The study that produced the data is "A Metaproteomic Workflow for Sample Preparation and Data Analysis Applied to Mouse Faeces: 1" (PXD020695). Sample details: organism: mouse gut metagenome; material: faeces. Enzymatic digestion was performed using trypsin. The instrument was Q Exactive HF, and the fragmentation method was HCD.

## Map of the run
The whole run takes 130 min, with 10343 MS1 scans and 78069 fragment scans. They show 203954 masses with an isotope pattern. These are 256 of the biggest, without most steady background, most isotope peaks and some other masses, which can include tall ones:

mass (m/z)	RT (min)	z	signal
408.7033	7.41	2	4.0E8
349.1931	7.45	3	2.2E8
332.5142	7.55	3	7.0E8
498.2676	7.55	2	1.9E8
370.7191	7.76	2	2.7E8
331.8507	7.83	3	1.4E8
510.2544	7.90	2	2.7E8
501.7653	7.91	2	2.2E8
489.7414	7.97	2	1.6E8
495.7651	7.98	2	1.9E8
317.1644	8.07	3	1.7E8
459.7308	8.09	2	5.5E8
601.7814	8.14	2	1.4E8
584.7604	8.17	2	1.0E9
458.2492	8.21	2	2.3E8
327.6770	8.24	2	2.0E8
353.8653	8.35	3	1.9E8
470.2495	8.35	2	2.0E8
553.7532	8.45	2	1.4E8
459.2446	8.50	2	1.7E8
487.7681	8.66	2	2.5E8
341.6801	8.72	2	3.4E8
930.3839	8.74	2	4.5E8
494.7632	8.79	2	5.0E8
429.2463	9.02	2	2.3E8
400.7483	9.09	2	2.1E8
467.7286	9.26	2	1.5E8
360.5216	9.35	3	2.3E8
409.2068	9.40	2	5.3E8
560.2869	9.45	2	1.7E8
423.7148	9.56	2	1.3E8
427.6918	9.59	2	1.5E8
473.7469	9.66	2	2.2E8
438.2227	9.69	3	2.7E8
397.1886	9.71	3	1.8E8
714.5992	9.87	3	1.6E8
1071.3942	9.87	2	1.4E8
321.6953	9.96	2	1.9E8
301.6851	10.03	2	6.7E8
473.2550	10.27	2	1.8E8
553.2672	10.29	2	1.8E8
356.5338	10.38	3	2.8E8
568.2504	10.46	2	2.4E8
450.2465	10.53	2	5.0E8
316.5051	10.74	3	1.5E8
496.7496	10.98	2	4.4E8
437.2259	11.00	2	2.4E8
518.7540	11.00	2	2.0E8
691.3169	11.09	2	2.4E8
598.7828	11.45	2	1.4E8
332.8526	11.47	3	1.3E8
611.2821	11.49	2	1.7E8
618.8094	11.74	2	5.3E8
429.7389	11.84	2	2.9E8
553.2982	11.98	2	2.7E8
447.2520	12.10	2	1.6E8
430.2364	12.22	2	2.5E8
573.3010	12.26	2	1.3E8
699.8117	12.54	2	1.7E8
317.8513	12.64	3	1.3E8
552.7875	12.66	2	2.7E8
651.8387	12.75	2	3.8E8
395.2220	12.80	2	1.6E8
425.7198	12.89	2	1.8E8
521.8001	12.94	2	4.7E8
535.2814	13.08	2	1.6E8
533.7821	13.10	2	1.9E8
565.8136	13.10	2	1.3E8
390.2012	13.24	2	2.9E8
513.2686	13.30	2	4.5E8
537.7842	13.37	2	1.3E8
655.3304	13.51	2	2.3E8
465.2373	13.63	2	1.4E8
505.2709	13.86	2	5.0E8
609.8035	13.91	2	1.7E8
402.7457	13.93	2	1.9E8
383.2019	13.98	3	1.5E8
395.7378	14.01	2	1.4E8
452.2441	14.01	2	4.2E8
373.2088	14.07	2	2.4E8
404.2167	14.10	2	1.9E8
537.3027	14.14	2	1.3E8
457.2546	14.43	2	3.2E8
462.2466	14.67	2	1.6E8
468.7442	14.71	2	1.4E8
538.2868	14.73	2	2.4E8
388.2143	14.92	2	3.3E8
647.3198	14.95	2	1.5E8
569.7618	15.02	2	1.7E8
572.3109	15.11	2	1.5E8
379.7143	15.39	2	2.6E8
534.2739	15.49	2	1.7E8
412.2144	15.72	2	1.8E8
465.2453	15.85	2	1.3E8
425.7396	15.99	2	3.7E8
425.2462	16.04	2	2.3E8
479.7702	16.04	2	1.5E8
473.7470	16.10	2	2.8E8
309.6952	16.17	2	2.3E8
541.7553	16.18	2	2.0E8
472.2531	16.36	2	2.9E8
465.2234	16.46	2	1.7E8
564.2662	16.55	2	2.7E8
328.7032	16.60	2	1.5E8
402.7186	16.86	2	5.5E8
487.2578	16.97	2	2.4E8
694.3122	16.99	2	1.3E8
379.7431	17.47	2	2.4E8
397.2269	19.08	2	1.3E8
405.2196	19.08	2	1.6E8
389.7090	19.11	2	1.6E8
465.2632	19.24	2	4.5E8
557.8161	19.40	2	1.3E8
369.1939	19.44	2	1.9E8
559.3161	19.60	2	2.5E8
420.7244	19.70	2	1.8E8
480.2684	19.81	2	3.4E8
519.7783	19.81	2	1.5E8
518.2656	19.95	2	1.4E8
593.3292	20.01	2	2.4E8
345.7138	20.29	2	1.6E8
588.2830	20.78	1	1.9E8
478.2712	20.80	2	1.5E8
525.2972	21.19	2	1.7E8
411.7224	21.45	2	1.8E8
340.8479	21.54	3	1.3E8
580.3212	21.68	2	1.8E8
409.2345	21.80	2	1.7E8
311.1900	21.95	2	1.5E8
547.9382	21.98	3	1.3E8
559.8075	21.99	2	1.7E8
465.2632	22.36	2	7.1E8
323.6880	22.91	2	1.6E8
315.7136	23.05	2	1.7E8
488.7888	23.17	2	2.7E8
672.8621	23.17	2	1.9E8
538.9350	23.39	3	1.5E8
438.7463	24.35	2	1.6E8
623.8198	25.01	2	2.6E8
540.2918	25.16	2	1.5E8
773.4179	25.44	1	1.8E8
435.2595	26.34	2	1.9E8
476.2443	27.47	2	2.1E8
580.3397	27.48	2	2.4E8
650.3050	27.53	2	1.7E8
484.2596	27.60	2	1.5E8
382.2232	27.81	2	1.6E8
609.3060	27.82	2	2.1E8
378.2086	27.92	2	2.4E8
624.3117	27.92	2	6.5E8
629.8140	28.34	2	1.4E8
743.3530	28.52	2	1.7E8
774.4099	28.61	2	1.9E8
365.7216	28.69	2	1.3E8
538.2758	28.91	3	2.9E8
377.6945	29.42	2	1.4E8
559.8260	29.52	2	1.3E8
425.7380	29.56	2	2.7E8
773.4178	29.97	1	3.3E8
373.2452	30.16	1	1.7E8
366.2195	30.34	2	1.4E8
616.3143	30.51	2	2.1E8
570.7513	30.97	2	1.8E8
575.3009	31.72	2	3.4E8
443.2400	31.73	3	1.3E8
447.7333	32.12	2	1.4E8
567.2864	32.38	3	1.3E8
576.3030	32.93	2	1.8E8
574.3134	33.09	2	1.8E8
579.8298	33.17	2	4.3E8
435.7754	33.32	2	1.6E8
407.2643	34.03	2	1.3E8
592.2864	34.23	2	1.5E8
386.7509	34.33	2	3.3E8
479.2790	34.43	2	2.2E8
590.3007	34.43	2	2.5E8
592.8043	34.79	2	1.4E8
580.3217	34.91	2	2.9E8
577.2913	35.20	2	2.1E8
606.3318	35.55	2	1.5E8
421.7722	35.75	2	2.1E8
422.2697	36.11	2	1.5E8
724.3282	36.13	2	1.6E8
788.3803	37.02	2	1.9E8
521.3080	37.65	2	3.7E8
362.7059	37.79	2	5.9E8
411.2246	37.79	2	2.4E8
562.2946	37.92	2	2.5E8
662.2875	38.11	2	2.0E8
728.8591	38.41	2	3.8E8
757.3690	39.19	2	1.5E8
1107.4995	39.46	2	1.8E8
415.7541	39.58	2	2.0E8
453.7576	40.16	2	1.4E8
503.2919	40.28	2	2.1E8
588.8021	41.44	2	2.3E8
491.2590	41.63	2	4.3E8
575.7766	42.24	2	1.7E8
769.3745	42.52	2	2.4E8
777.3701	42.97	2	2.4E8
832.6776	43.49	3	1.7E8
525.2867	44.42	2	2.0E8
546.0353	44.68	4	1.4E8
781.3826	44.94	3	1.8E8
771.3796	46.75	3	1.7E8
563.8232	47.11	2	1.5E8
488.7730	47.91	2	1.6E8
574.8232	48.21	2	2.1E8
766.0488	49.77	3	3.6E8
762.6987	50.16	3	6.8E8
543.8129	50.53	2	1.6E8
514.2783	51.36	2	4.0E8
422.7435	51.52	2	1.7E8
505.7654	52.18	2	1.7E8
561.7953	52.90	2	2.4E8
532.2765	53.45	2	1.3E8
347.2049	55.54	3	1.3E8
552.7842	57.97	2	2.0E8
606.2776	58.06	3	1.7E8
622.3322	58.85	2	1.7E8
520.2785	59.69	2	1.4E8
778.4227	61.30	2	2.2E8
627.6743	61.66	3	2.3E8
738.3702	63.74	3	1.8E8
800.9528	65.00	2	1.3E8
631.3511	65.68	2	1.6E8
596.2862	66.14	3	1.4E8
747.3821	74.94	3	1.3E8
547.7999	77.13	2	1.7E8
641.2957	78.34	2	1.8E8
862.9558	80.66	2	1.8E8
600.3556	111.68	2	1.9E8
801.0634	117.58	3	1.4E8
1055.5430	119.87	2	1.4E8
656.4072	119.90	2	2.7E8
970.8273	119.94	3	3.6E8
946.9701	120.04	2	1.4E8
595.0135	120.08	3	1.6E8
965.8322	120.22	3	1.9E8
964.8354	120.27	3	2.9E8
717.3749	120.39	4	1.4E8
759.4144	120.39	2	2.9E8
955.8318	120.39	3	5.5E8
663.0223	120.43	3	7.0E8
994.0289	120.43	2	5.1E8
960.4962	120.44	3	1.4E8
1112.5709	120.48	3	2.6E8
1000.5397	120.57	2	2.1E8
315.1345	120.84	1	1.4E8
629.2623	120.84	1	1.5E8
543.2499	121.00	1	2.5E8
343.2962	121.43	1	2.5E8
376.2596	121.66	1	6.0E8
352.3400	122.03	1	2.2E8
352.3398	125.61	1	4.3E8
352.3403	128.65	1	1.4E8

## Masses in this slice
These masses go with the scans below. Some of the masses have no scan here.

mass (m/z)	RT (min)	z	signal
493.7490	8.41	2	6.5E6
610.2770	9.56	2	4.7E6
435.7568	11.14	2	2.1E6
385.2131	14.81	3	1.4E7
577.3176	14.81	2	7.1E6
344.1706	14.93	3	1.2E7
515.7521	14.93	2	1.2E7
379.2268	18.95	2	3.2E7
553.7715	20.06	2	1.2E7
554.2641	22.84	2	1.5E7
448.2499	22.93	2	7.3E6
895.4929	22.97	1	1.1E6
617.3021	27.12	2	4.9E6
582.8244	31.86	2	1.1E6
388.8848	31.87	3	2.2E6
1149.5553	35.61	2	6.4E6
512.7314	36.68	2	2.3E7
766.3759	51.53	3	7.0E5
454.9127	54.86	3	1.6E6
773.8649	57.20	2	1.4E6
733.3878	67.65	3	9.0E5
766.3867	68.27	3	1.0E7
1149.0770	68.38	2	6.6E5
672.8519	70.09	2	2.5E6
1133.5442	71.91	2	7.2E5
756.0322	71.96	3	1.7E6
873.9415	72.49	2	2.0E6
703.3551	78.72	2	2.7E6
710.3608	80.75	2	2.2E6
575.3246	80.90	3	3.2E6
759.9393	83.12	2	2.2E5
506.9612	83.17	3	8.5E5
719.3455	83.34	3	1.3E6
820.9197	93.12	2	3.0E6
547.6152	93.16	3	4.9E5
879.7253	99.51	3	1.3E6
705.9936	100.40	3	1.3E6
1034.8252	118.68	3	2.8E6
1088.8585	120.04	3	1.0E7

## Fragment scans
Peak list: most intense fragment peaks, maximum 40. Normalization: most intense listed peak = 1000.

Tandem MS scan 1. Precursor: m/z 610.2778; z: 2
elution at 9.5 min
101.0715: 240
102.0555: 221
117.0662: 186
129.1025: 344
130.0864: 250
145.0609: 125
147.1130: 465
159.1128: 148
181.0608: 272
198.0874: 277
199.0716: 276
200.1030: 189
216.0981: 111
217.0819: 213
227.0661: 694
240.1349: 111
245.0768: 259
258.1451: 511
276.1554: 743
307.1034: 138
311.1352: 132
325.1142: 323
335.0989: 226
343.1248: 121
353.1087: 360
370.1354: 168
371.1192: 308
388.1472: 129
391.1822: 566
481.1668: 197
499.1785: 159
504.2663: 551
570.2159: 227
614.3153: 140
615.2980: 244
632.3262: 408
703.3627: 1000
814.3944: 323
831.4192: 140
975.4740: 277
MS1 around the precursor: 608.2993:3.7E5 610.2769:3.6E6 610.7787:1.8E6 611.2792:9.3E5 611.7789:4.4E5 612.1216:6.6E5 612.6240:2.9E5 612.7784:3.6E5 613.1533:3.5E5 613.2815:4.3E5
Interpretation: EDGSQAQLDEK
How sure: 99%
Matched peaks:
703.3627,y6
276.1554,y2
227.0661,b2-18
391.1822,y3
504.2663,y4
258.1451,y2-18
147.1130,y1
632.3262,y5
129.1025,y1-18
814.3944,y7-17
371.1192,b4-18
975.4740,y9
198.0874,SQ-18 internal
245.0768,b2
130.0864,y1-17
615.2980,y5-17
101.0715,immonium Q
570.2159,b6-18
102.0555,a1
217.0819,a2
200.1030,QA internal
117.0662,GS-28 internal
499.1785,b5-18
614.3153,y5-18
831.4192,y7
388.1472,DGSQ internal
145.0609,GS internal
216.0981,SQ internal

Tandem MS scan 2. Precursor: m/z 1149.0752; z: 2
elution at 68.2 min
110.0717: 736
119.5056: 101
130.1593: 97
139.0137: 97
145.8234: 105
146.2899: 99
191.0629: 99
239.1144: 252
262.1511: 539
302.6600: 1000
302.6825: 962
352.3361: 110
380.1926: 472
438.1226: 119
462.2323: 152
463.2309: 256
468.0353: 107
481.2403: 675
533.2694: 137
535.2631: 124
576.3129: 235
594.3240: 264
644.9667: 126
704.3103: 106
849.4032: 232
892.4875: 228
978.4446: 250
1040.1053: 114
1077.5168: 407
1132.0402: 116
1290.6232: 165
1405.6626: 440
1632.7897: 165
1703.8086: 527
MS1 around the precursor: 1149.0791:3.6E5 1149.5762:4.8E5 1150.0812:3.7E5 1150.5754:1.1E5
Interpretation: LEHTIANLDNSAENLQAAESR isolated at M+1
How sure: 45%
Not ruled out: LEHTIANLDNASENLQAAESR isolated at M+1 (prob. 40%)
More than one peptide fits the precursor and some of the fragments.
Matched peaks under the best match:
110.0717,immonium H
481.2403,b4
262.1511,y2
380.1926,b3
594.3240,b5
463.2309,b4-18
576.3129,b5-18
892.4875,b8
462.2323,y4
533.2694,y5

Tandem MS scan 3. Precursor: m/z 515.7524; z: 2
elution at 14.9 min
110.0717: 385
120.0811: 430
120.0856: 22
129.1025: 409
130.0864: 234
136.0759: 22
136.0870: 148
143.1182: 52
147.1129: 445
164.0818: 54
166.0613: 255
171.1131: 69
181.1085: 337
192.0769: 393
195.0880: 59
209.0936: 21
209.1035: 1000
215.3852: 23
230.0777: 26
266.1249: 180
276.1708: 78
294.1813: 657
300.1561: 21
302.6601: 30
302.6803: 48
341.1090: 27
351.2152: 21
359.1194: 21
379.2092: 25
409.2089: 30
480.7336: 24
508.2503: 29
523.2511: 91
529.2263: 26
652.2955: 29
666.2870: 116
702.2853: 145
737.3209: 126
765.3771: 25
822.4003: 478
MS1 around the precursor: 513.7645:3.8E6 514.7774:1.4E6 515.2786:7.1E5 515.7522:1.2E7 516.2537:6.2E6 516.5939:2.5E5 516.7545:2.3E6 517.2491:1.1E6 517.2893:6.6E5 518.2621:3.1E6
Interpretation: AHGLENDFK
How sure: 99%
Matched peaks:
209.1035,b2
294.1813,y2
822.4003,y7
147.1129,y1
120.0811,immonium F
129.1025,y1-18
110.0717,immonium H
181.1085,a2
130.0864,y1-17
266.1249,b3
737.3209,b7
523.2511,y4
276.1708,y2-18
171.1131,GL internal
195.0880,HG internal
143.1182,GL-28 internal
409.2089,y3
652.2955,y5
508.2503,b5
341.1090,END-18 internal
230.0777,ND internal
379.2092,b4
765.3771,y6
300.1561,GLE internal
359.1194,END internal
351.2152,a4

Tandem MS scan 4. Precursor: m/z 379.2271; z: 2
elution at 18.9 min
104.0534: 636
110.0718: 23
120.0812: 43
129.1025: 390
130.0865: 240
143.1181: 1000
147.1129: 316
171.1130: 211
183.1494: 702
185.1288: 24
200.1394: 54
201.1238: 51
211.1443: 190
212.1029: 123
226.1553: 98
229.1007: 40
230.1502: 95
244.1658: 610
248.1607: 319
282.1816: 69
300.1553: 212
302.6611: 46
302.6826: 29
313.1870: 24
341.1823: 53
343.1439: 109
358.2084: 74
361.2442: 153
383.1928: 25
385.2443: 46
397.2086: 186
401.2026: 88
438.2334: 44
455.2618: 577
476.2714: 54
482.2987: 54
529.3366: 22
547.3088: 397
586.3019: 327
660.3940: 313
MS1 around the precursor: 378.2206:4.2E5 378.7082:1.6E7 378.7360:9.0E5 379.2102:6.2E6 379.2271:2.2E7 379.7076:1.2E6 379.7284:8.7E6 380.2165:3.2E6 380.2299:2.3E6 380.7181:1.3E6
Interpretation: LPADLTK
How sure: 40%
Not ruled out: IPADLTK (prob. 40%); PLADLTK (prob. 5%)
Matched peaks under the best match:
183.1494,a2
547.3088,y5
129.1025,y1-18
248.1607,y2
147.1129,y1
130.0865,y1-17
300.1553,ADL internal
211.1443,b2
397.2086,b4
361.2442,y3
230.1502,y2-18
401.2026,ADLT internal
282.1816,b3
476.2714,y4

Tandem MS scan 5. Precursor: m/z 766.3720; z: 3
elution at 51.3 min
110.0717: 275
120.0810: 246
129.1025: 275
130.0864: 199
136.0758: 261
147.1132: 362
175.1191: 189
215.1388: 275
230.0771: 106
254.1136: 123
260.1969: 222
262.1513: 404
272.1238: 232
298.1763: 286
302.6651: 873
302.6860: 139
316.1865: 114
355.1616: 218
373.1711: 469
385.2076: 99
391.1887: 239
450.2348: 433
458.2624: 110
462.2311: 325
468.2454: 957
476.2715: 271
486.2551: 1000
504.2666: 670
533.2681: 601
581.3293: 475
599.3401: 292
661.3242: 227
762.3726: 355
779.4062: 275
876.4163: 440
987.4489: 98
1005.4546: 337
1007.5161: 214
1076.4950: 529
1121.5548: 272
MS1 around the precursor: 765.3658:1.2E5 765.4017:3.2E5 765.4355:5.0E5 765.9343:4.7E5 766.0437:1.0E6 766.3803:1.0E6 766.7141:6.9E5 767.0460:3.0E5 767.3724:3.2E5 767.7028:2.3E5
Interpretation: LEHTIANLDNASEN[Deamidated]LQAAESR
How sure: 70%
Not ruled out: LEHTIANLDN[Deamidated]ASENLQAAESR (prob. 10%); LEHTIANLDNASENLQAAESR isolated at M+1 (prob. 10%)
Either deamidation, or the instrument picked a heavier isotope.
Matched peaks under the best match:
504.2666,b9^2
533.2681,y5
262.1513,y2
762.3726,b7-17
462.2311,y4
215.1388,a2
110.0717,immonium H
779.4062,b7
1121.5548,b10
272.1238,AAE internal
661.3242,y6
1007.5161,b9
175.1191,y1
254.1136,AAE-18 internal

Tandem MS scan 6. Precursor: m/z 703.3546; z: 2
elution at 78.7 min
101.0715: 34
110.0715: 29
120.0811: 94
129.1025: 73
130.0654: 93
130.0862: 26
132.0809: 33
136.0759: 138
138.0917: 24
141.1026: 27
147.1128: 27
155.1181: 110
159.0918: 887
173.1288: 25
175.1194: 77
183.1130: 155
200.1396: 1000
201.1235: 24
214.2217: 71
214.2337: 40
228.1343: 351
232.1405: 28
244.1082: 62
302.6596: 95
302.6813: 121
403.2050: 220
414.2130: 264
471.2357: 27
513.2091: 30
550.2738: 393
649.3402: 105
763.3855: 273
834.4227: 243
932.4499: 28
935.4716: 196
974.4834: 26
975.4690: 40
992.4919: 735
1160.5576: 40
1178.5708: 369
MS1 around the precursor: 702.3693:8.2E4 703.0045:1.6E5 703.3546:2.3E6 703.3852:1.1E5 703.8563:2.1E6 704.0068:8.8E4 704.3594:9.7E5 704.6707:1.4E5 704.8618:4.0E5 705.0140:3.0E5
Interpretation: NLWGTANVFGNGR
How sure: 99%
Matched peaks:
200.1396,a2
159.0918,immonium W
992.4919,y10
550.2738,y5
1178.5708,y11
228.1343,b2
763.3855,y7
414.2130,b3
834.4227,y8
403.2050,y4
935.4716,y9
649.3402,y6
120.0811,immonium F
175.1194,y1
244.1082,WG internal
1160.5576,y11-18
975.4690,y10-17
232.1405,y2
471.2357,b4
974.4834,y10-18

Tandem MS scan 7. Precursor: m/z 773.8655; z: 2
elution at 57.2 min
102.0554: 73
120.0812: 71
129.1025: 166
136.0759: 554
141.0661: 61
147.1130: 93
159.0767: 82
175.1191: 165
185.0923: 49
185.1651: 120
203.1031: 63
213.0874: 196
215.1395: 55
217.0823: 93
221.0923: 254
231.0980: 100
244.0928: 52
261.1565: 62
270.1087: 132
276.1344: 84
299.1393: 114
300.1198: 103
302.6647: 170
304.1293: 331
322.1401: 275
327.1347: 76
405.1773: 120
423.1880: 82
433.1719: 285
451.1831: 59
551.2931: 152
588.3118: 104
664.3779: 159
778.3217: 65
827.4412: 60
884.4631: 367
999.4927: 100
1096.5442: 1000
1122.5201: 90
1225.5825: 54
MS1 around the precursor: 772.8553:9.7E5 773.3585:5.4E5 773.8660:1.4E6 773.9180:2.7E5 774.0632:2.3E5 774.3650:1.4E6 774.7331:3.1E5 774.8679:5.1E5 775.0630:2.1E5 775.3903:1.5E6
Interpretation: YGTEPDGYINYVR
How sure: 99%
Matched peaks:
1096.5442,y9
136.0759,immonium Y
884.4631,y7
304.1293,b3-18
433.1719,b4-18
322.1401,b3
221.0923,b2
213.0874,PD internal
175.1191,y1
664.3779,y5
551.2931,y4
270.1087,PDG internal
231.0980,TE internal
999.4927,y8
159.0767,GT internal
423.1880,a4
102.0554,immonium E
203.1031,TE-28 internal
141.0661,GT-18 internal
827.4412,y6
451.1831,b4
1225.5825,y10
185.0923,PD-28 internal

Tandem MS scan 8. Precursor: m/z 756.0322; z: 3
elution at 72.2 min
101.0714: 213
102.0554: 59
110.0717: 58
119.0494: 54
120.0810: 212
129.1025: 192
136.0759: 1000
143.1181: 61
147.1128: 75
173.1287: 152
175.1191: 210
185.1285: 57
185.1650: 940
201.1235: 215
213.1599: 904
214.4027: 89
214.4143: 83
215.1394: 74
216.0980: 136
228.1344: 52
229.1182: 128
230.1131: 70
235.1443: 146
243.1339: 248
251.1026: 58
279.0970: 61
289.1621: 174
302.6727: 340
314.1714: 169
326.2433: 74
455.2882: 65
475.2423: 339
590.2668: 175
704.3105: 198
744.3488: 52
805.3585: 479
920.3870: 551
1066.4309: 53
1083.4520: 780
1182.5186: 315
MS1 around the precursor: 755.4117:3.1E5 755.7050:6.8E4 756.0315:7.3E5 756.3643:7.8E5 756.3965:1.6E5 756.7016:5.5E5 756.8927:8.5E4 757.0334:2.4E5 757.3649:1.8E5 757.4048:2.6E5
Interpretation: LVLEAAGSNTQVYDTNDWNR
How sure: 99%
Matched peaks:
136.0759,immonium Y
185.1650,a2
213.1599,b2
1083.4520,y8
920.3870,y7
805.3585,y6
475.2423,y3
1182.5186,y9
243.1339,LE internal
101.0714,immonium Q
175.1191,y1
704.3105,y5
590.2668,y4
289.1621,y2
314.1714,LEA internal
216.0980,NT internal
215.1394,LE-28 internal
326.2433,b3
230.1131,TQ internal
455.2882,b4
279.0970,YD internal
102.0554,immonium E
251.1026,YD-28 internal
1066.4309,y8-17
228.1344,QV internal

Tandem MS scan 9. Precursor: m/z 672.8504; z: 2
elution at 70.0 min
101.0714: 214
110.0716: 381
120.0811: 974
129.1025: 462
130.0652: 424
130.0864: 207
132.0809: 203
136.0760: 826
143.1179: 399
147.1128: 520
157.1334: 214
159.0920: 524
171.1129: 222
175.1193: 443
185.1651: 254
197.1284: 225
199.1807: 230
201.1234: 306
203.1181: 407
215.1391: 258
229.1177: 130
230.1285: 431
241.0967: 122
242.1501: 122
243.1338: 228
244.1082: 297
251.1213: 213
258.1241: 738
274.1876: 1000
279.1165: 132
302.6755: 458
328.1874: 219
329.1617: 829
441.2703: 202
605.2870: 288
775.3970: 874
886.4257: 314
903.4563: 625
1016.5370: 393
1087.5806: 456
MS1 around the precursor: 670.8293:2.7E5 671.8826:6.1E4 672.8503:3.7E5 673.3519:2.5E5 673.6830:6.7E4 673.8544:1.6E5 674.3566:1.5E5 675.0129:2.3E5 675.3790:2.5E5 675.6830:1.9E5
Interpretation: WAALQGISEDVR
How sure: 99%
Matched peaks:
274.1876,y2
775.3970,y7
329.1617,b3
258.1241,b2
903.4563,y8
159.0920,immonium W
1087.5806,y10
175.1193,y1
230.1285,a2
143.1179,GI-28 internal
1016.5370,y9
886.4257,y8-17
201.1234,IS internal
605.2870,y5
171.1129,GI internal
101.0714,immonium Q
242.1501,LQ internal

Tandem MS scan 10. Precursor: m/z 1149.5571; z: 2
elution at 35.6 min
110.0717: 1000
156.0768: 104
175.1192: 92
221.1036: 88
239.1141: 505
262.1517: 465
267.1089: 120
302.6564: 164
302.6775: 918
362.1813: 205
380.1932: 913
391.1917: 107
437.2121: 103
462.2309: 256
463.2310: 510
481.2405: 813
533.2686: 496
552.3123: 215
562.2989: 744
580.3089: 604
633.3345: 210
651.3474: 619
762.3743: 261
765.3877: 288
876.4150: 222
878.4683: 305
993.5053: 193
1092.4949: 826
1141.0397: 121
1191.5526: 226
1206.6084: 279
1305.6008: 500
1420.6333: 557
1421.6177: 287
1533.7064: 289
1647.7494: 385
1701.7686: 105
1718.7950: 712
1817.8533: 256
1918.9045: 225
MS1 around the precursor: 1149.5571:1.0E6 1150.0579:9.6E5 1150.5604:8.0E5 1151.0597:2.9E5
Interpretation: LEHTINSDNNAAENLQAAESR isolated at M+1
How sure: 25%
Not ruled out: LEHTIANLDN[Deamidated]ASENLQAAESR isolated at M+1 (prob. 25%); LEHTIANLDNASEN[Deamidated]LQAAESR isolated at M+1 (prob. 15%); LEHTIANLDNASENLQ[Deamidated]AAESR isolated at M+1 (prob. 10%)
Matched peaks under the best match:
110.0717,immonium H
380.1932,b3
1092.4949,y20^2
481.2405,b4
463.2310,b4-18
239.1141,HT internal
533.2686,y5
262.1517,y2
462.2309,y4
1817.8533,b17-18
362.1813,b3-18
267.1089,EH internal
391.1917,y3
175.1192,y1
221.1036,HT-18 internal

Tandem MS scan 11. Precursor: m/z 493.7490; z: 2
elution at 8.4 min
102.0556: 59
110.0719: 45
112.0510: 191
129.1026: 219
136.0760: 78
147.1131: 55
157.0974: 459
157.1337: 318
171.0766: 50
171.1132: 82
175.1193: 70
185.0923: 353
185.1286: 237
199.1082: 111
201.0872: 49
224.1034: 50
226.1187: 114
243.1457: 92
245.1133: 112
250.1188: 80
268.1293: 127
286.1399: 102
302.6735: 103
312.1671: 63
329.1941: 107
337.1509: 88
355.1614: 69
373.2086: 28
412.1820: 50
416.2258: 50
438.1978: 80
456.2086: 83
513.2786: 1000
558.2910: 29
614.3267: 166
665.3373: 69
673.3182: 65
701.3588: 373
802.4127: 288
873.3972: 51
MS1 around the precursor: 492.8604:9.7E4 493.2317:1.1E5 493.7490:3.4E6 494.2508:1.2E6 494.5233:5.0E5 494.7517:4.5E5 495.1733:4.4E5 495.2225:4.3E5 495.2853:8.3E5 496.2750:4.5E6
Interpretation: SPTSTPSPGR
How sure: 99%
Matched peaks:
513.2786,y5
157.0974,a2
701.3588,y7
185.0923,b2
802.4127,y8
614.3267,y6
268.1293,b3-18
199.1082,PT internal
329.1941,y3
286.1399,b3
456.2086,b5-18
171.1132,PT-28 internal
175.1193,y1
355.1614,b4-18
312.1671,y3-17
416.2258,y4

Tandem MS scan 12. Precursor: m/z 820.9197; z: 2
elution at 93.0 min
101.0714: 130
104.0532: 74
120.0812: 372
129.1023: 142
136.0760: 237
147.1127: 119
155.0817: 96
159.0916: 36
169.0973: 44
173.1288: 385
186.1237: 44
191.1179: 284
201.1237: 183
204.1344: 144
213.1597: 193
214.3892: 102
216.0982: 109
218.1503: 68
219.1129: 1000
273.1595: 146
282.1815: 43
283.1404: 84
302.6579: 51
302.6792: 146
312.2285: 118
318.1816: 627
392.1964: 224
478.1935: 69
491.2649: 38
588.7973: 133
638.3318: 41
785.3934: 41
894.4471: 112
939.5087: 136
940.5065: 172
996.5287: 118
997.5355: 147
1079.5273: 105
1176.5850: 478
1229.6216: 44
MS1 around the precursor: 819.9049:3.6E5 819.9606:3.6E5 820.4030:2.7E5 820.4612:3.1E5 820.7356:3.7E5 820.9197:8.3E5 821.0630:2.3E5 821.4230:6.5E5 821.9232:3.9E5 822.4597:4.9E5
Interpretation: AFVFPGQGAQFVGMGK
How sure: 99%
Matched peaks:
219.1129,b2
318.1816,b3
1176.5850,y12
120.0812,immonium F
191.1179,a2
392.1964,y4
204.1344,y2
129.1023,y1-18
588.7973,y12^2
101.0714,immonium Q
147.1127,y1
894.4471,y9
1079.5273,y11
155.0817,PG internal
283.1404,PGQ internal
104.0532,immonium M
186.1237,y2-18
638.3318,y6
785.3934,y15^2
491.2649,y5

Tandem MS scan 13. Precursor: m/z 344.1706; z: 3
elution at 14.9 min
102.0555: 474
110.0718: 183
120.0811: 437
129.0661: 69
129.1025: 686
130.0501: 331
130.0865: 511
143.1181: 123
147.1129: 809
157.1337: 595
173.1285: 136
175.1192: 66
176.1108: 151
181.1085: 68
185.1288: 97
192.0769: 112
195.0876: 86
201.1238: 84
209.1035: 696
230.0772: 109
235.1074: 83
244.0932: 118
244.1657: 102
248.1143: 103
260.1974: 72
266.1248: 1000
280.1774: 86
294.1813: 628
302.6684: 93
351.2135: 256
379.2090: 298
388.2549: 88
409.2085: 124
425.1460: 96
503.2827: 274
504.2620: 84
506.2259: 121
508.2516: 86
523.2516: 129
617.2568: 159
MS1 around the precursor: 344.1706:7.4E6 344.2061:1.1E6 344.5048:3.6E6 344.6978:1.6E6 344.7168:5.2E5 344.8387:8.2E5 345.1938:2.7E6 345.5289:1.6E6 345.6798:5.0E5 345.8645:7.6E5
The same neutral mass as scan 3, at another charge and at about the same time. The peaks in common include scan 3's b2, b3, b4, b5, y1, y2, y3 and y4.
Interpretation: AHGLENDFK
How sure: 99%
Matched peaks:
266.1248,b3
147.1129,y1
209.1035,b2
129.1025,y1-18
294.1813,y2
130.0865,y1-17
102.0555,immonium E
120.0811,immonium F
379.2090,b4
351.2135,a4
110.0718,immonium H
523.2516,y4
409.2085,y3
506.2259,y4-17
244.0932,EN internal
230.0772,ND internal
248.1143,b3-18
508.2516,b5
195.0876,HG internal
181.1085,a2

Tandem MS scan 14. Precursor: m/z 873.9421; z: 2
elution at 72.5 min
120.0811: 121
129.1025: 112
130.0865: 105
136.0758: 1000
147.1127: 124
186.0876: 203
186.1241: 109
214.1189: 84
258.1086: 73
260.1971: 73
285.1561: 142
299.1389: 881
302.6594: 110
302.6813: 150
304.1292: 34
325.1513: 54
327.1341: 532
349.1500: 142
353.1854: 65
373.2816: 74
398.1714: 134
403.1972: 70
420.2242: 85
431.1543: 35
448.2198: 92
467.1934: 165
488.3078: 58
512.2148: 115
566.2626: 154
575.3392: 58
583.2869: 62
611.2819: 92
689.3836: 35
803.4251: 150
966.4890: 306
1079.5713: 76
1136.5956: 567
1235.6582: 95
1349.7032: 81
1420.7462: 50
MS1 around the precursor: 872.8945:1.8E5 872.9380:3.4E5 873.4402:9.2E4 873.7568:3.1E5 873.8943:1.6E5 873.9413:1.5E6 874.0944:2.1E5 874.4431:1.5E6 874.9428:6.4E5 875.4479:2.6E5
Interpretation: YYANVGLYNNSDLIK
How sure: 99%
Matched peaks:
136.0758,immonium Y
299.1389,a2
1136.5956,y10
327.1341,b2
966.4890,y8
186.0876,AN internal
803.4251,y7
349.1500,YAN internal
285.1561,ANV internal
398.1714,b3
147.1127,y1
512.2148,b4
129.1025,y1-18
186.1241,NV-28 internal
130.0865,y1-17
1235.6582,y11
448.2198,YANV internal
611.2819,b5
214.1189,NV internal
1349.7032,y12
1079.5713,y9
373.2816,y3
260.1971,y2
583.2869,a5
488.3078,y4
575.3392,y5
1420.7462,y13
689.3836,y6
431.1543,NNSD internal

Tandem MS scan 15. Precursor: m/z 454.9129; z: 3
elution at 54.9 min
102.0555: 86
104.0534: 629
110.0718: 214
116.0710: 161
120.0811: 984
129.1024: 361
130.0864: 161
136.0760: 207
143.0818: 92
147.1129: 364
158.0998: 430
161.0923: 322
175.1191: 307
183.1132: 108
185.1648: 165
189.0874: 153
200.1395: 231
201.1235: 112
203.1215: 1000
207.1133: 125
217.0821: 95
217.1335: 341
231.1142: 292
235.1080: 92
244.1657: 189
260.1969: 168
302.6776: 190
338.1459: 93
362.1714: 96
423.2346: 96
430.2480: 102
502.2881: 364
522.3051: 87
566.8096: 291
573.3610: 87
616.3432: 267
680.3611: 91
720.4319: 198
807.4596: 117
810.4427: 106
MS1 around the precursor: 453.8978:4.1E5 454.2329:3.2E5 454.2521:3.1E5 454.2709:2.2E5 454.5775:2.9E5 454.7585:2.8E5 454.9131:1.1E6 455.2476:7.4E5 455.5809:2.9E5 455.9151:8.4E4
Interpretation: MVEPDRIVTFR
How sure: 99%
Matched peaks:
203.1215,a2
120.0811,immonium F
104.0534,immonium M
502.2881,y8^2
175.1191,y1
231.1142,b2
566.8096,y9^2
616.3432,y10^2
201.1235,VT internal
183.1132,VT-18 internal
423.2346,y3
522.3051,y4
102.0555,immonium E

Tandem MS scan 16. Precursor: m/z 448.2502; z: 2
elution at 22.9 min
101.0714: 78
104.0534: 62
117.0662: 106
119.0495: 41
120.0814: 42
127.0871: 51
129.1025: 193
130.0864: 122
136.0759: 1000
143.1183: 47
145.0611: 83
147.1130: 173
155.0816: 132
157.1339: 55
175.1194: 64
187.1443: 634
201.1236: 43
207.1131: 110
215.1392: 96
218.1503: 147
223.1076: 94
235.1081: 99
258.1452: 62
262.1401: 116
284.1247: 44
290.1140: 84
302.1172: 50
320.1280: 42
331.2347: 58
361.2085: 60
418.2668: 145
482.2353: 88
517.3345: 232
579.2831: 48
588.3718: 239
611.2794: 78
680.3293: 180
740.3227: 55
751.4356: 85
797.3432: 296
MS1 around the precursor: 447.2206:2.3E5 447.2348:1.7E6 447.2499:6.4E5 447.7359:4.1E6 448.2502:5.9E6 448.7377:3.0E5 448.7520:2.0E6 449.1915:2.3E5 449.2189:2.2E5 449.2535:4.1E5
Interpretation: GSYAISVAK
How sure: 99%
Matched peaks:
136.0759,immonium Y
588.3718,y6
517.3345,y5
129.1025,y1-18
147.1130,y1
218.1503,y2
130.0864,y1-17
207.1131,YA-28 internal
117.0662,a2
235.1081,YA internal
751.4356,y7
290.1140,b3-18
145.0611,b2
258.1452,SVA internal
579.2831,b6
201.1236,y2-17

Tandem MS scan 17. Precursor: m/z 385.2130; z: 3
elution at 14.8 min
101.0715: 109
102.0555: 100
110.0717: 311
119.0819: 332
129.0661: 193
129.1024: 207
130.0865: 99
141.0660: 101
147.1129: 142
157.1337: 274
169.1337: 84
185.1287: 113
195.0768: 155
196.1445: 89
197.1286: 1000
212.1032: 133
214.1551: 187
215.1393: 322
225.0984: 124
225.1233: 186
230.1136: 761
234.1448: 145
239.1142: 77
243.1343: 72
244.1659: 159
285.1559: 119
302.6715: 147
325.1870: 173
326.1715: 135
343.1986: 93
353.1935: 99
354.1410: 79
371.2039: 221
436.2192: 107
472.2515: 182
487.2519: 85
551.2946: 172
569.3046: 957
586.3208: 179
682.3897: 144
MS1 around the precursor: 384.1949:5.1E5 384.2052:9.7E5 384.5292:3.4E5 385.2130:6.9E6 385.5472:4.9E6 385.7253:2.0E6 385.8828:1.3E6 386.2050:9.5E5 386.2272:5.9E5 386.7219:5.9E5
Interpretation: ELTQIPTHSK
How sure: 99%
Matched peaks:
569.3046,y5
230.1136,TQ internal
215.1393,a2
110.0717,immonium H
371.2039,y3
129.1024,y1-18
225.1233,b2-18
472.2515,y4
325.1870,LTQ-18 internal
551.2946,y5-18
234.1448,y2
147.1129,y1
326.1715,b3-18
212.1032,TQ-18 internal
225.0984,HS internal
285.1559,y5^2
101.0715,immonium Q
102.0555,a1
130.0865,y1-17
353.1935,y3-18
343.1986,LTQ internal
239.1142,TH internal
243.1343,b2

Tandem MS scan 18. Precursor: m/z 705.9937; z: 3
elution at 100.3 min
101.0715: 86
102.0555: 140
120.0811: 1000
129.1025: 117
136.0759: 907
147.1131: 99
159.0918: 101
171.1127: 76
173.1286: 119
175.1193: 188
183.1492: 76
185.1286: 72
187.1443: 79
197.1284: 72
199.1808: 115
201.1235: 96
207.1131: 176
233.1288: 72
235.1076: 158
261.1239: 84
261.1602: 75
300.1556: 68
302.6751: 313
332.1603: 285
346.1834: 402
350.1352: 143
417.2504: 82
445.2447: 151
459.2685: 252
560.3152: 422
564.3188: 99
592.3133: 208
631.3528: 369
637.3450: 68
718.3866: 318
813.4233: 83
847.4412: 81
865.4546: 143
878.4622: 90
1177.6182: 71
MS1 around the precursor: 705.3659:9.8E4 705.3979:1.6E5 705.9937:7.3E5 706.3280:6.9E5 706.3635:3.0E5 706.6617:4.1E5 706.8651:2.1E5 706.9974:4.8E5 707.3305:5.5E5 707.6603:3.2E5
Interpretation: unassigned

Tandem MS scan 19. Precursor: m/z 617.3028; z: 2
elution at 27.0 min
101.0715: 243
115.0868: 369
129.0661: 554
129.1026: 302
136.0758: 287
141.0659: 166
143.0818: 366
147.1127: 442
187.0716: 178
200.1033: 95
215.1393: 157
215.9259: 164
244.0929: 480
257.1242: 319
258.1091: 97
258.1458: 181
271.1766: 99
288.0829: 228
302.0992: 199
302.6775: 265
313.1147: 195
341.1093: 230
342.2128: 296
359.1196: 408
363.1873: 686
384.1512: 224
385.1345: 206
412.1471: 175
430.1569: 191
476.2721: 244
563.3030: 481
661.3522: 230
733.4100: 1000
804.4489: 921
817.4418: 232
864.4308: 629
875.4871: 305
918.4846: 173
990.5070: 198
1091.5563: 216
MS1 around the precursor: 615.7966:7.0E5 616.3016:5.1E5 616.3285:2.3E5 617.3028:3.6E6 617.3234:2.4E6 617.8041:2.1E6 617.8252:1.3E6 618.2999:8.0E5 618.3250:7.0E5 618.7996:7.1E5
Interpretation: AGDDAAGLSISEK
How sure: 99%
Matched peaks:
733.4100,y7
804.4489,y8
363.1873,y3
129.0661,b2
563.3030,y5
244.0929,b3
147.1127,y1
359.1196,b4
115.0868,AA-28 internal
143.0818,AA internal
875.4871,y9
129.1026,y1-18
476.2721,y4
101.0715,a2
341.1093,b4-18
288.0829,GDD internal
302.0992,DDA internal
990.5070,y10
430.1569,b5
258.1458,y2-18
187.0716,DA internal
412.1471,b5-18
258.1091,DAA internal
200.1033,AAG internal

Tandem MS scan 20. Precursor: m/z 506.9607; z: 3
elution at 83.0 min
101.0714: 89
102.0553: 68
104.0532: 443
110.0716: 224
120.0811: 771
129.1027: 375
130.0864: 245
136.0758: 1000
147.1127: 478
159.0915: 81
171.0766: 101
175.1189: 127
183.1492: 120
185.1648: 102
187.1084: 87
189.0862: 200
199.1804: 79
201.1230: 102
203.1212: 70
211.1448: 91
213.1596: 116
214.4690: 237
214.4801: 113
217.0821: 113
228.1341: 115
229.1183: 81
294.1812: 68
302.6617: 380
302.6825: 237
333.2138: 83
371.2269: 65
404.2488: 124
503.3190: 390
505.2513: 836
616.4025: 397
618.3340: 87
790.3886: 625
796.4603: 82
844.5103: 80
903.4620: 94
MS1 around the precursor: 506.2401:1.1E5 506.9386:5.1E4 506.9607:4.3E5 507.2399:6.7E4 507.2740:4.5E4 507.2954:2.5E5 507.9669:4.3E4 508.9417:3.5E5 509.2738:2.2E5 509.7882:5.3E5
Interpretation: RYANIGDIIVASVK
How sure: 99%
Matched peaks:
136.0758,immonium Y
505.2513,b4
790.3886,b7
147.1127,y1
616.4025,y6
503.3190,y5
129.1027,y1-18
130.0864,y1-17
404.2488,y4
213.1596,IV internal
228.1341,NI internal
185.1648,IV-28 internal
201.1230,DI-28 internal
903.4620,b8
187.1084,SV internal
618.3340,b5
333.2138,y3
229.1183,DI internal
844.5103,y8
371.2269,IVAS internal

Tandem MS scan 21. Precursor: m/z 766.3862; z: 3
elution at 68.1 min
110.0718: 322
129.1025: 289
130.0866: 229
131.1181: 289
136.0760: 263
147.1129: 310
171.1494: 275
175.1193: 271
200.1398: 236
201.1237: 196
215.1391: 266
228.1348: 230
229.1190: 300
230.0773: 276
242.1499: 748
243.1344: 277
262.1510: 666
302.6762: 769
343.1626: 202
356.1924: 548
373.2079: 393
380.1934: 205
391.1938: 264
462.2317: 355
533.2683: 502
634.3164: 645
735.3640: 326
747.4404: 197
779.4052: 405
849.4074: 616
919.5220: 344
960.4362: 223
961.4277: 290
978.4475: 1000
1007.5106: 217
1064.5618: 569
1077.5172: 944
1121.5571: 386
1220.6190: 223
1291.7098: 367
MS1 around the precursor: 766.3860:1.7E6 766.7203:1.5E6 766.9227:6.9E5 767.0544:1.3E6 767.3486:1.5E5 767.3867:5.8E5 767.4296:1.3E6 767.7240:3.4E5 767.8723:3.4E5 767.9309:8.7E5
Interpretation: LEHTIANLDNASENLQAAESR isolated at M+1
How sure: 55%
Not ruled out: LEHTIANLDNSAENLQAAESR isolated at M+1 (prob. 40%)
More than one peptide fits the precursor and some of the fragments.
Matched peaks under the best match:
262.1510,y2
356.1924,NLQ internal
533.2683,y5
779.4052,b7
1121.5571,b10
462.2317,y4
110.0718,immonium H
243.1344,b2
175.1193,y1
215.1391,a2
391.1938,y3
1007.5106,b9
380.1934,b3
343.1626,NLD internal

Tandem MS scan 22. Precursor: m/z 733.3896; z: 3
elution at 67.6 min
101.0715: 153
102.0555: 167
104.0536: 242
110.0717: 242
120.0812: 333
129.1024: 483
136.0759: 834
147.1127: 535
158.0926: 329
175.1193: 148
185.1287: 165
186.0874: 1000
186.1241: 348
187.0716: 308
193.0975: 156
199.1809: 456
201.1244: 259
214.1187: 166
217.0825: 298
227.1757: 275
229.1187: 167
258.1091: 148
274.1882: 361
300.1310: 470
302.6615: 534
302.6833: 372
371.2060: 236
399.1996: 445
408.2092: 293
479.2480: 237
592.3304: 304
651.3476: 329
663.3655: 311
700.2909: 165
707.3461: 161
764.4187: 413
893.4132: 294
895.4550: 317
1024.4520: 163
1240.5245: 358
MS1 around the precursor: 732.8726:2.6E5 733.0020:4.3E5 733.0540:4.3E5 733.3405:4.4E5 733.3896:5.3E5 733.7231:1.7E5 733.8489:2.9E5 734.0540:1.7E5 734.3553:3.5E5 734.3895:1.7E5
Interpretation: NANVIAGEAGGITQHIGAYNVK isolated at M+1
How sure: 90%
Matched peaks:
186.0874,b2
136.0759,immonium Y
147.1127,y1
129.1024,y1-18
300.1310,b3
399.1996,b4
158.0926,a2
651.3476,y6
110.0717,immonium H
371.2060,a4
102.0555,immonium E
101.0715,immonium Q
258.1091,AGE internal

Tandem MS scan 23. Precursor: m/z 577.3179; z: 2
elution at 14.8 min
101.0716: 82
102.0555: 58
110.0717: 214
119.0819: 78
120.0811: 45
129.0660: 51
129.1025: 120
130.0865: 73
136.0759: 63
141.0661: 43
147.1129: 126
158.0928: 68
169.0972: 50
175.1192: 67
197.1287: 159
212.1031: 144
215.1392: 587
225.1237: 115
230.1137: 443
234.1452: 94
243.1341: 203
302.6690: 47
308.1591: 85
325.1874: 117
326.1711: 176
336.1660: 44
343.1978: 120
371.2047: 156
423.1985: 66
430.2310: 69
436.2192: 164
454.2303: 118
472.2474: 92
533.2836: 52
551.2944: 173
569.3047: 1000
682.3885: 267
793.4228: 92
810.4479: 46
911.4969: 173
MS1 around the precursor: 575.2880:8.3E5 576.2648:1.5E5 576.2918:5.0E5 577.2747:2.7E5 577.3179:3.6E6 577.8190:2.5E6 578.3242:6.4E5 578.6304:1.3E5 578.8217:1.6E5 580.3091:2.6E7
Same neutral mass as scan 17, in a different charge state and at about the same time. Shared peaks include that scan's b2, y1, y2, y3 and y5.
Interpretation: ELTQIPTHSK
How sure: 99%
Matched peaks:
569.3047,y5
215.1392,a2
230.1137,TQ internal
110.0717,immonium H
243.1341,b2
326.1711,b3-18
911.4969,y8
551.2944,y5-18
371.2047,y3
212.1031,TQ-18 internal
147.1129,y1
343.1978,LTQ internal
129.1025,y1-18
454.2303,b4-18
325.1874,LTQ-18 internal
225.1237,b2-18
234.1452,y2
793.4228,y7-17
101.0716,immonium Q
130.0865,y1-17
423.1985,PTHS internal
102.0555,a1
810.4479,y7
336.1660,PTH internal

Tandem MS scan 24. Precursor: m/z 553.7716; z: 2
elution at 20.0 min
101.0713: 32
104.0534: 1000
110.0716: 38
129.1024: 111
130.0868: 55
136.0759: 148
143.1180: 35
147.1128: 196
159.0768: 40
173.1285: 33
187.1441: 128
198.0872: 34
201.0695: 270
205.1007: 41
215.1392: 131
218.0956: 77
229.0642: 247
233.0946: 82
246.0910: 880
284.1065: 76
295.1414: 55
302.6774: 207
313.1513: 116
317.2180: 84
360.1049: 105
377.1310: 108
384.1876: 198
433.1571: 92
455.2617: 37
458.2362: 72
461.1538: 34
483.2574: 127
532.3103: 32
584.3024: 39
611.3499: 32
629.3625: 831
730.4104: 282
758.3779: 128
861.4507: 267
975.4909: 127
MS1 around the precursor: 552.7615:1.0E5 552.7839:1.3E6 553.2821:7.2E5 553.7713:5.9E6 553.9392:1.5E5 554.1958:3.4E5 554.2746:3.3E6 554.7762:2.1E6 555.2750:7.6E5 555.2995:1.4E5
Interpretation: MNMTPSQAVK
How sure: 99%
Matched peaks:
104.0534,immonium M
246.0910,b2
629.3625,y6
730.4104,y7
861.4507,y8
229.0642,b2-17
384.1876,PSQA internal
147.1128,y1
975.4909,y9
483.2574,PSQAV internal
313.1513,PSQ internal
129.1024,y1-18
377.1310,b3
360.1049,b3-17
317.2180,y3
233.0946,MT internal
218.0956,a2
295.1414,PSQ-18 internal
130.0868,y1-17
205.1007,MT-28 internal
461.1538,b4-17
101.0713,immonium Q
532.3103,y5
611.3499,y6-18

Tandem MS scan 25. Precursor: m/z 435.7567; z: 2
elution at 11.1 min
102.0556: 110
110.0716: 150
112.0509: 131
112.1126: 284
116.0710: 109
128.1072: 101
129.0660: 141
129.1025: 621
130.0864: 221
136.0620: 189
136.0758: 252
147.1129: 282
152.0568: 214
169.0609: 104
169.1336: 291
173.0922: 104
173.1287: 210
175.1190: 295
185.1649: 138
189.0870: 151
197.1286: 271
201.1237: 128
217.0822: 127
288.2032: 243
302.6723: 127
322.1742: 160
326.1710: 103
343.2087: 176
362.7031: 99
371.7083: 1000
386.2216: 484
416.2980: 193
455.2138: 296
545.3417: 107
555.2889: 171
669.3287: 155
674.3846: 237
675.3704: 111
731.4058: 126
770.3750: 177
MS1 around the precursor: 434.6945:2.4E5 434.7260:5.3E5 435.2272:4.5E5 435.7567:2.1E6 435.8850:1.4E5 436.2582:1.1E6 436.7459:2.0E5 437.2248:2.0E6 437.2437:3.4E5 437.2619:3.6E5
Interpretation: VPEELRK
How sure: 85%
Matched peaks:
129.1025,y1-18
386.2216,y6^2
455.2138,b4
169.1336,a2
147.1129,y1
197.1286,b2
674.3846,y5
130.0864,y1-17
416.2980,y3
102.0556,immonium E
545.3417,y4
326.1710,b3
362.7031,b6^2

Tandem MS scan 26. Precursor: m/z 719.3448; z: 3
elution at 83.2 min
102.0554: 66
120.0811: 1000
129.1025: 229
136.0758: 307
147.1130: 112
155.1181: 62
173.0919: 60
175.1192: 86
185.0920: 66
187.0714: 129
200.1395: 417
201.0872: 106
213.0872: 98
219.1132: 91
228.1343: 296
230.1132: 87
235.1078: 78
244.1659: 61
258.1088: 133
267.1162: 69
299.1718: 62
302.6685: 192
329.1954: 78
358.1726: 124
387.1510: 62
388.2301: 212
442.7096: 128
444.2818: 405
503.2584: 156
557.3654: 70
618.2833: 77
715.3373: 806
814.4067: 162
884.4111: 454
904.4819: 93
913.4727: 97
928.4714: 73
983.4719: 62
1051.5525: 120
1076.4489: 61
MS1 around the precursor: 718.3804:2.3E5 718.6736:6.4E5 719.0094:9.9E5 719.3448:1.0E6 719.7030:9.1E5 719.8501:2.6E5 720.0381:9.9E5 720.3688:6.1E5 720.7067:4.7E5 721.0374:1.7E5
Interpretation: NLATEEGYESFVVPDDVGGR isolated at M+2
How sure: 99%
Matched peaks:
120.0811,immonium F
200.1395,a2
136.0758,immonium Y
228.1343,b2
388.2301,y4
814.4067,y8
503.2584,y5
187.0714,EG internal
358.1726,y7^2
213.0872,PD internal
913.4727,y9
175.1192,y1
235.1078,SF internal
618.2833,y6
185.0920,PD-28 internal
102.0554,immonium E
299.1718,b3
387.1510,DDVG internal
1076.4489,b10-18
173.0919,AT internal

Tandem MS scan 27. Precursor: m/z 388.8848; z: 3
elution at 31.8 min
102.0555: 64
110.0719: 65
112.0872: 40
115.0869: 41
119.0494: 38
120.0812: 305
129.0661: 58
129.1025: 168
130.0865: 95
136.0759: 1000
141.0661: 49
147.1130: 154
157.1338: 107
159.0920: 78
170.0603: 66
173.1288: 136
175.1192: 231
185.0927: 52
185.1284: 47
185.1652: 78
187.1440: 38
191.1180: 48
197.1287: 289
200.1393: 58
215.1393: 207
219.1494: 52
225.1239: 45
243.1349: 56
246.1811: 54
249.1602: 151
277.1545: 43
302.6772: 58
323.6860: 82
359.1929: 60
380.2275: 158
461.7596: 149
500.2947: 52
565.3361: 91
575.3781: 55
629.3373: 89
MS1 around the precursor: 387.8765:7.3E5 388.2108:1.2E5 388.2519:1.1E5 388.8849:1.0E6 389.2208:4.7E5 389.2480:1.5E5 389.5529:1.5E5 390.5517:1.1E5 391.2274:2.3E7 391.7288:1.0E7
Interpretation: ELYLESVRR
How sure: 85%
Matched peaks:
136.0759,immonium Y
175.1192,y1
215.1393,a2
380.2275,y6^2
249.1602,LY-28 internal
461.7596,y7^2
629.3373,y5-17
323.6860,y5^2
102.0555,a1
243.1349,b2
500.2947,y4-17
225.1239,b2-18
277.1545,LY internal
112.0872,immonium R-17

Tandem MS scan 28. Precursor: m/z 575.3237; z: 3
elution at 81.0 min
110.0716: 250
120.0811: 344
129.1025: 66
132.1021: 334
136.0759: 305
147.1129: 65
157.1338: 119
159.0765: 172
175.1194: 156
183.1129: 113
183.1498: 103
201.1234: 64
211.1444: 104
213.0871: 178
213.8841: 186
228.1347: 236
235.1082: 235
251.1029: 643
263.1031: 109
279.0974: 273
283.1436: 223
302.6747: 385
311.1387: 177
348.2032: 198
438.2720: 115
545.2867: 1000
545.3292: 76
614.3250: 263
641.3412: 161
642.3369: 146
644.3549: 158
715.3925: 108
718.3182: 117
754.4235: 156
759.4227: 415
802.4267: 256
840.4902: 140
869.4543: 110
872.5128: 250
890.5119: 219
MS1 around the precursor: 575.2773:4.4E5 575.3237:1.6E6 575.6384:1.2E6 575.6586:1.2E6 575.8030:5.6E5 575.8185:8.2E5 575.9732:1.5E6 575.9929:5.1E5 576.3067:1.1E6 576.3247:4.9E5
Interpretation: INPLIGSAGVSAVPMAAR
How sure: 90%
Matched peaks:
545.2867,y5
802.4267,y8
228.1347,b2
644.3549,y6
175.1194,y1
438.2720,b4
715.3925,y7

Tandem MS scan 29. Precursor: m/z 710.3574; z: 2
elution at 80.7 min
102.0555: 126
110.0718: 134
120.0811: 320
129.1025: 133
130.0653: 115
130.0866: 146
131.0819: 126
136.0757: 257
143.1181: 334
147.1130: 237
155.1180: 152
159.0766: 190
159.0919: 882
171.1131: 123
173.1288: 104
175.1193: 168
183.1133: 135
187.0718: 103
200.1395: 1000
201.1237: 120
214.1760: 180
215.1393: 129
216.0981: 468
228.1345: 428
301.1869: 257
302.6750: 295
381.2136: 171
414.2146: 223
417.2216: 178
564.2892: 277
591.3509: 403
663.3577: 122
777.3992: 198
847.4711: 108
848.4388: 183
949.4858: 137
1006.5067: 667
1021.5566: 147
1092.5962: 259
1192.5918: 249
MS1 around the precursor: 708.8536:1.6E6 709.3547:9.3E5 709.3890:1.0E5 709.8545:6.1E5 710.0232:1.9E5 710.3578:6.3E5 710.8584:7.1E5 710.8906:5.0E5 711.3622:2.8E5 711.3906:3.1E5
Interpretation: NLWGTANVFGNGR[Methyl]
How sure: 45%
Matched peaks:
200.1395,a2
159.0919,immonium W
1006.5067,y10
228.1345,b2
120.0811,immonium F
564.2892,y5
1192.5918,y11
414.2146,b3
777.3992,y7
159.0766,GT internal
848.4388,y8
417.2216,y4
949.4858,y9
131.0819,GT-28 internal
663.3577,y6

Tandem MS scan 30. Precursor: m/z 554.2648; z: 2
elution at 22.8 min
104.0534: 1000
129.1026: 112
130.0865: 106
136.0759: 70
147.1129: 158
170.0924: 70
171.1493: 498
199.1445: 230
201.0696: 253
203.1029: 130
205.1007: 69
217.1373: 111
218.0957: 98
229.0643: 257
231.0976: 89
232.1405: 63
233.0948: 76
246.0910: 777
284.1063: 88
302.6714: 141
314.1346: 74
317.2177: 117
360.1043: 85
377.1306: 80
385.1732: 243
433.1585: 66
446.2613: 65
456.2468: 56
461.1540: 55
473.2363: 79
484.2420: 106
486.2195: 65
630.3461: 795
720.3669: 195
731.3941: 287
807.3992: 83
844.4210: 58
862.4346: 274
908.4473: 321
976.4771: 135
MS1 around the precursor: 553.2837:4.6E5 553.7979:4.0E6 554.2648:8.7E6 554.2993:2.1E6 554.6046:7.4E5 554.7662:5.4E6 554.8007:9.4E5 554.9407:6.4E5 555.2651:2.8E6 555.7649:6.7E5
Relative to scan 24, the neutral mass is about 0.99 Da heavier. Shared peaks include that scan's b2, b3, y1 and y3. Moved by the same mass: scan 24's y6 to 630.3461, y7 to 731.3941, y8 to 862.4346, y9 to 976.4771.
Interpretation: MNMTPSQ[Deamidated]AVK
How sure: 98%
Matched peaks:
104.0534,immonium M
630.3461,y6
246.0910,b2
731.3941,y7
862.4346,y8
229.0643,b2-17
385.1732,PSQ[Deamidated]A internal
147.1129,y1
976.4771,y9
317.2177,y3
129.1026,y1-18
130.0865,y1-17
484.2420,PSQ[Deamidated]AV internal
218.0957,a2
360.1043,b3-17
377.1306,b3
233.0948,MT internal
314.1346,PSQ[Deamidated] internal
205.1007,MT-28 internal
446.2613,y4
844.4210,y8-18
461.1540,b4-17

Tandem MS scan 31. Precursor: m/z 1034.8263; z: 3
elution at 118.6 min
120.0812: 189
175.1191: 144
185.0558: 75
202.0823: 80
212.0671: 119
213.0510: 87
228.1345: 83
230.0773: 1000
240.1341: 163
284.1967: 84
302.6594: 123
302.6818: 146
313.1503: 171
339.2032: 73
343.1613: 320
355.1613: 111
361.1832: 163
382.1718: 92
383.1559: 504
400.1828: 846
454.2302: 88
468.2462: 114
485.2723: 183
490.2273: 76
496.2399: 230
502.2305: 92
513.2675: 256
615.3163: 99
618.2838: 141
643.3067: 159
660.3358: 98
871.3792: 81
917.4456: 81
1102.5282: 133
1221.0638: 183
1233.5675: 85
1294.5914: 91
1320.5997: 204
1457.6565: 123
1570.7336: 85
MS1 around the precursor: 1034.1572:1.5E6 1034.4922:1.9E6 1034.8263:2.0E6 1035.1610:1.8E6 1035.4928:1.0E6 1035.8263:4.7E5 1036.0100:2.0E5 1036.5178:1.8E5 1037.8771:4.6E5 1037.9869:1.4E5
Interpretation: DNLGIFPAAVDNSTDLHSMGQWIQEGER isolated at M+2
How sure: 99%
Matched peaks:
230.0773,b2
400.1828,b4
383.1559,b4-17
343.1613,b3
513.2675,b5
496.2399,b5-17
1320.5997,y11
120.0812,immonium F
485.2723,a5
1221.0638,y22^2
361.1832,y3
240.1341,PAA internal
643.3067,b6-17
175.1191,y1
618.2838,y5
1102.5282,y9
1457.6565,y12
212.0671,b2-18
660.3358,b6
382.1718,b4-18
1294.5914,y23^2
454.2302,PAAVD internal
213.0510,b2-17
1233.5675,y10
1570.7336,y13
284.1967,LGI internal
228.1345,NL internal
917.4456,y7
202.0823,a2
490.2273,y4
339.2032,PAAV internal

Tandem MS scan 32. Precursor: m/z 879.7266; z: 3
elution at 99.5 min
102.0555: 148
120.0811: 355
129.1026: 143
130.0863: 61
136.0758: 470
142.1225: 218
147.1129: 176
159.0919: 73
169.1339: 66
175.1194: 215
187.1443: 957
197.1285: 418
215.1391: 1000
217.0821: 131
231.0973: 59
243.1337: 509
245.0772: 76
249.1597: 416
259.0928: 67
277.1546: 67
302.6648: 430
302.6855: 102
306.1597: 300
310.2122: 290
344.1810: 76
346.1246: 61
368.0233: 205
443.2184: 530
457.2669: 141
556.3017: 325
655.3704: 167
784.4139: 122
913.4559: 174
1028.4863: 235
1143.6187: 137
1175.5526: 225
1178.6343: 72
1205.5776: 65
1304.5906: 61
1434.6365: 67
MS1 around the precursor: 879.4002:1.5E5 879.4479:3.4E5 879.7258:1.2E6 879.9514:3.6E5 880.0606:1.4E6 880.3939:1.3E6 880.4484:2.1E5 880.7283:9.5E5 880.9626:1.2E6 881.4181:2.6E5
Interpretation: ITLETDETDGEEEFDEEVLHMR
How sure: 99%
Matched peaks:
215.1391,b2
187.1443,a2
443.2184,y3
243.1337,LE internal
197.1285,b2-18
120.0811,immonium F
556.3017,y4
306.1597,y2
310.2122,b3-18
1028.4863,y8
1175.5526,y9
175.1194,y1
913.4559,y7
655.3704,y5
102.0555,immonium E
457.2669,b4
217.0821,TD internal
784.4139,y6
344.1810,TLE internal
245.0772,DE internal
259.0928,EE internal
346.1246,ETD internal
1304.5906,y10
231.0973,ET internal

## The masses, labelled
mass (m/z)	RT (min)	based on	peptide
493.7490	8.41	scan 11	SPTSTPSPGR
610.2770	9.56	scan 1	EDGSQAQLDEK
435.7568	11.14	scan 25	VPEELRK
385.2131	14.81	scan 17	ELTQIPTHSK
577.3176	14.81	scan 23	ELTQIPTHSK
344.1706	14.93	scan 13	AHGLENDFK
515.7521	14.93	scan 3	AHGLENDFK
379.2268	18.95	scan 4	LPADLTK (only a guess)
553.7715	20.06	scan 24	MNMTPSQAVK
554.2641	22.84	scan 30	MNMTPSQ[Deamidated]AVK
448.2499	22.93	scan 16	GSYAISVAK
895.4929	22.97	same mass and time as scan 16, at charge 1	GSYAISVAK
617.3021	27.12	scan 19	AGDDAAGLSISEK
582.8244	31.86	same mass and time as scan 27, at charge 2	ELYLESVRR
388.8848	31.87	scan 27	ELYLESVRR
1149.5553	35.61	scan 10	LEHTINSDNNAAENLQAAESR isolated at M+1 (only a guess)
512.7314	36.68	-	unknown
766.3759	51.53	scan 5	LEHTIANLDNASEN[Deamidated]LQAAESR (uncertain)
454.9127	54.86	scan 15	MVEPDRIVTFR
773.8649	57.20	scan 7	YGTEPDGYINYVR
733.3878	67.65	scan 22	NANVIAGEAGGITQHIGAYNVK isolated at M+1
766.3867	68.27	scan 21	LEHTIANLDNASENLQAAESR isolated at M+1 (uncertain)
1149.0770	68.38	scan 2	LEHTIANLDNSAENLQAAESR isolated at M+1 (only a guess)
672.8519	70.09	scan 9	WAALQGISEDVR
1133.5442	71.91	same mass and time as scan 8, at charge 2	LVLEAAGSNTQVYDTNDWNR
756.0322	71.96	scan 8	LVLEAAGSNTQVYDTNDWNR
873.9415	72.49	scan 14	YYANVGLYNNSDLIK
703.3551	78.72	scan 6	NLWGTANVFGNGR
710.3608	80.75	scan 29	NLWGTANVFGNGR[Methyl] (only a guess)
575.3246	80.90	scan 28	INPLIGSAGVSAVPMAAR
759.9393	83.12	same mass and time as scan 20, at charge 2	RYANIGDIIVASVK
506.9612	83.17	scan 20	RYANIGDIIVASVK
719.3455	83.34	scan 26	NLATEEGYESFVVPDDVGGR isolated at M+2
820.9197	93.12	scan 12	AFVFPGQGAQFVGMGK
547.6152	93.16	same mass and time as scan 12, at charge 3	AFVFPGQGAQFVGMGK
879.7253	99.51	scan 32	ITLETDETDGEEEFDEEVLHMR
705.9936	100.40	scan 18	unknown
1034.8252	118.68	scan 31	DNLGIFPAAVDNSTDLHSMGQWIQEGER isolated at M+2
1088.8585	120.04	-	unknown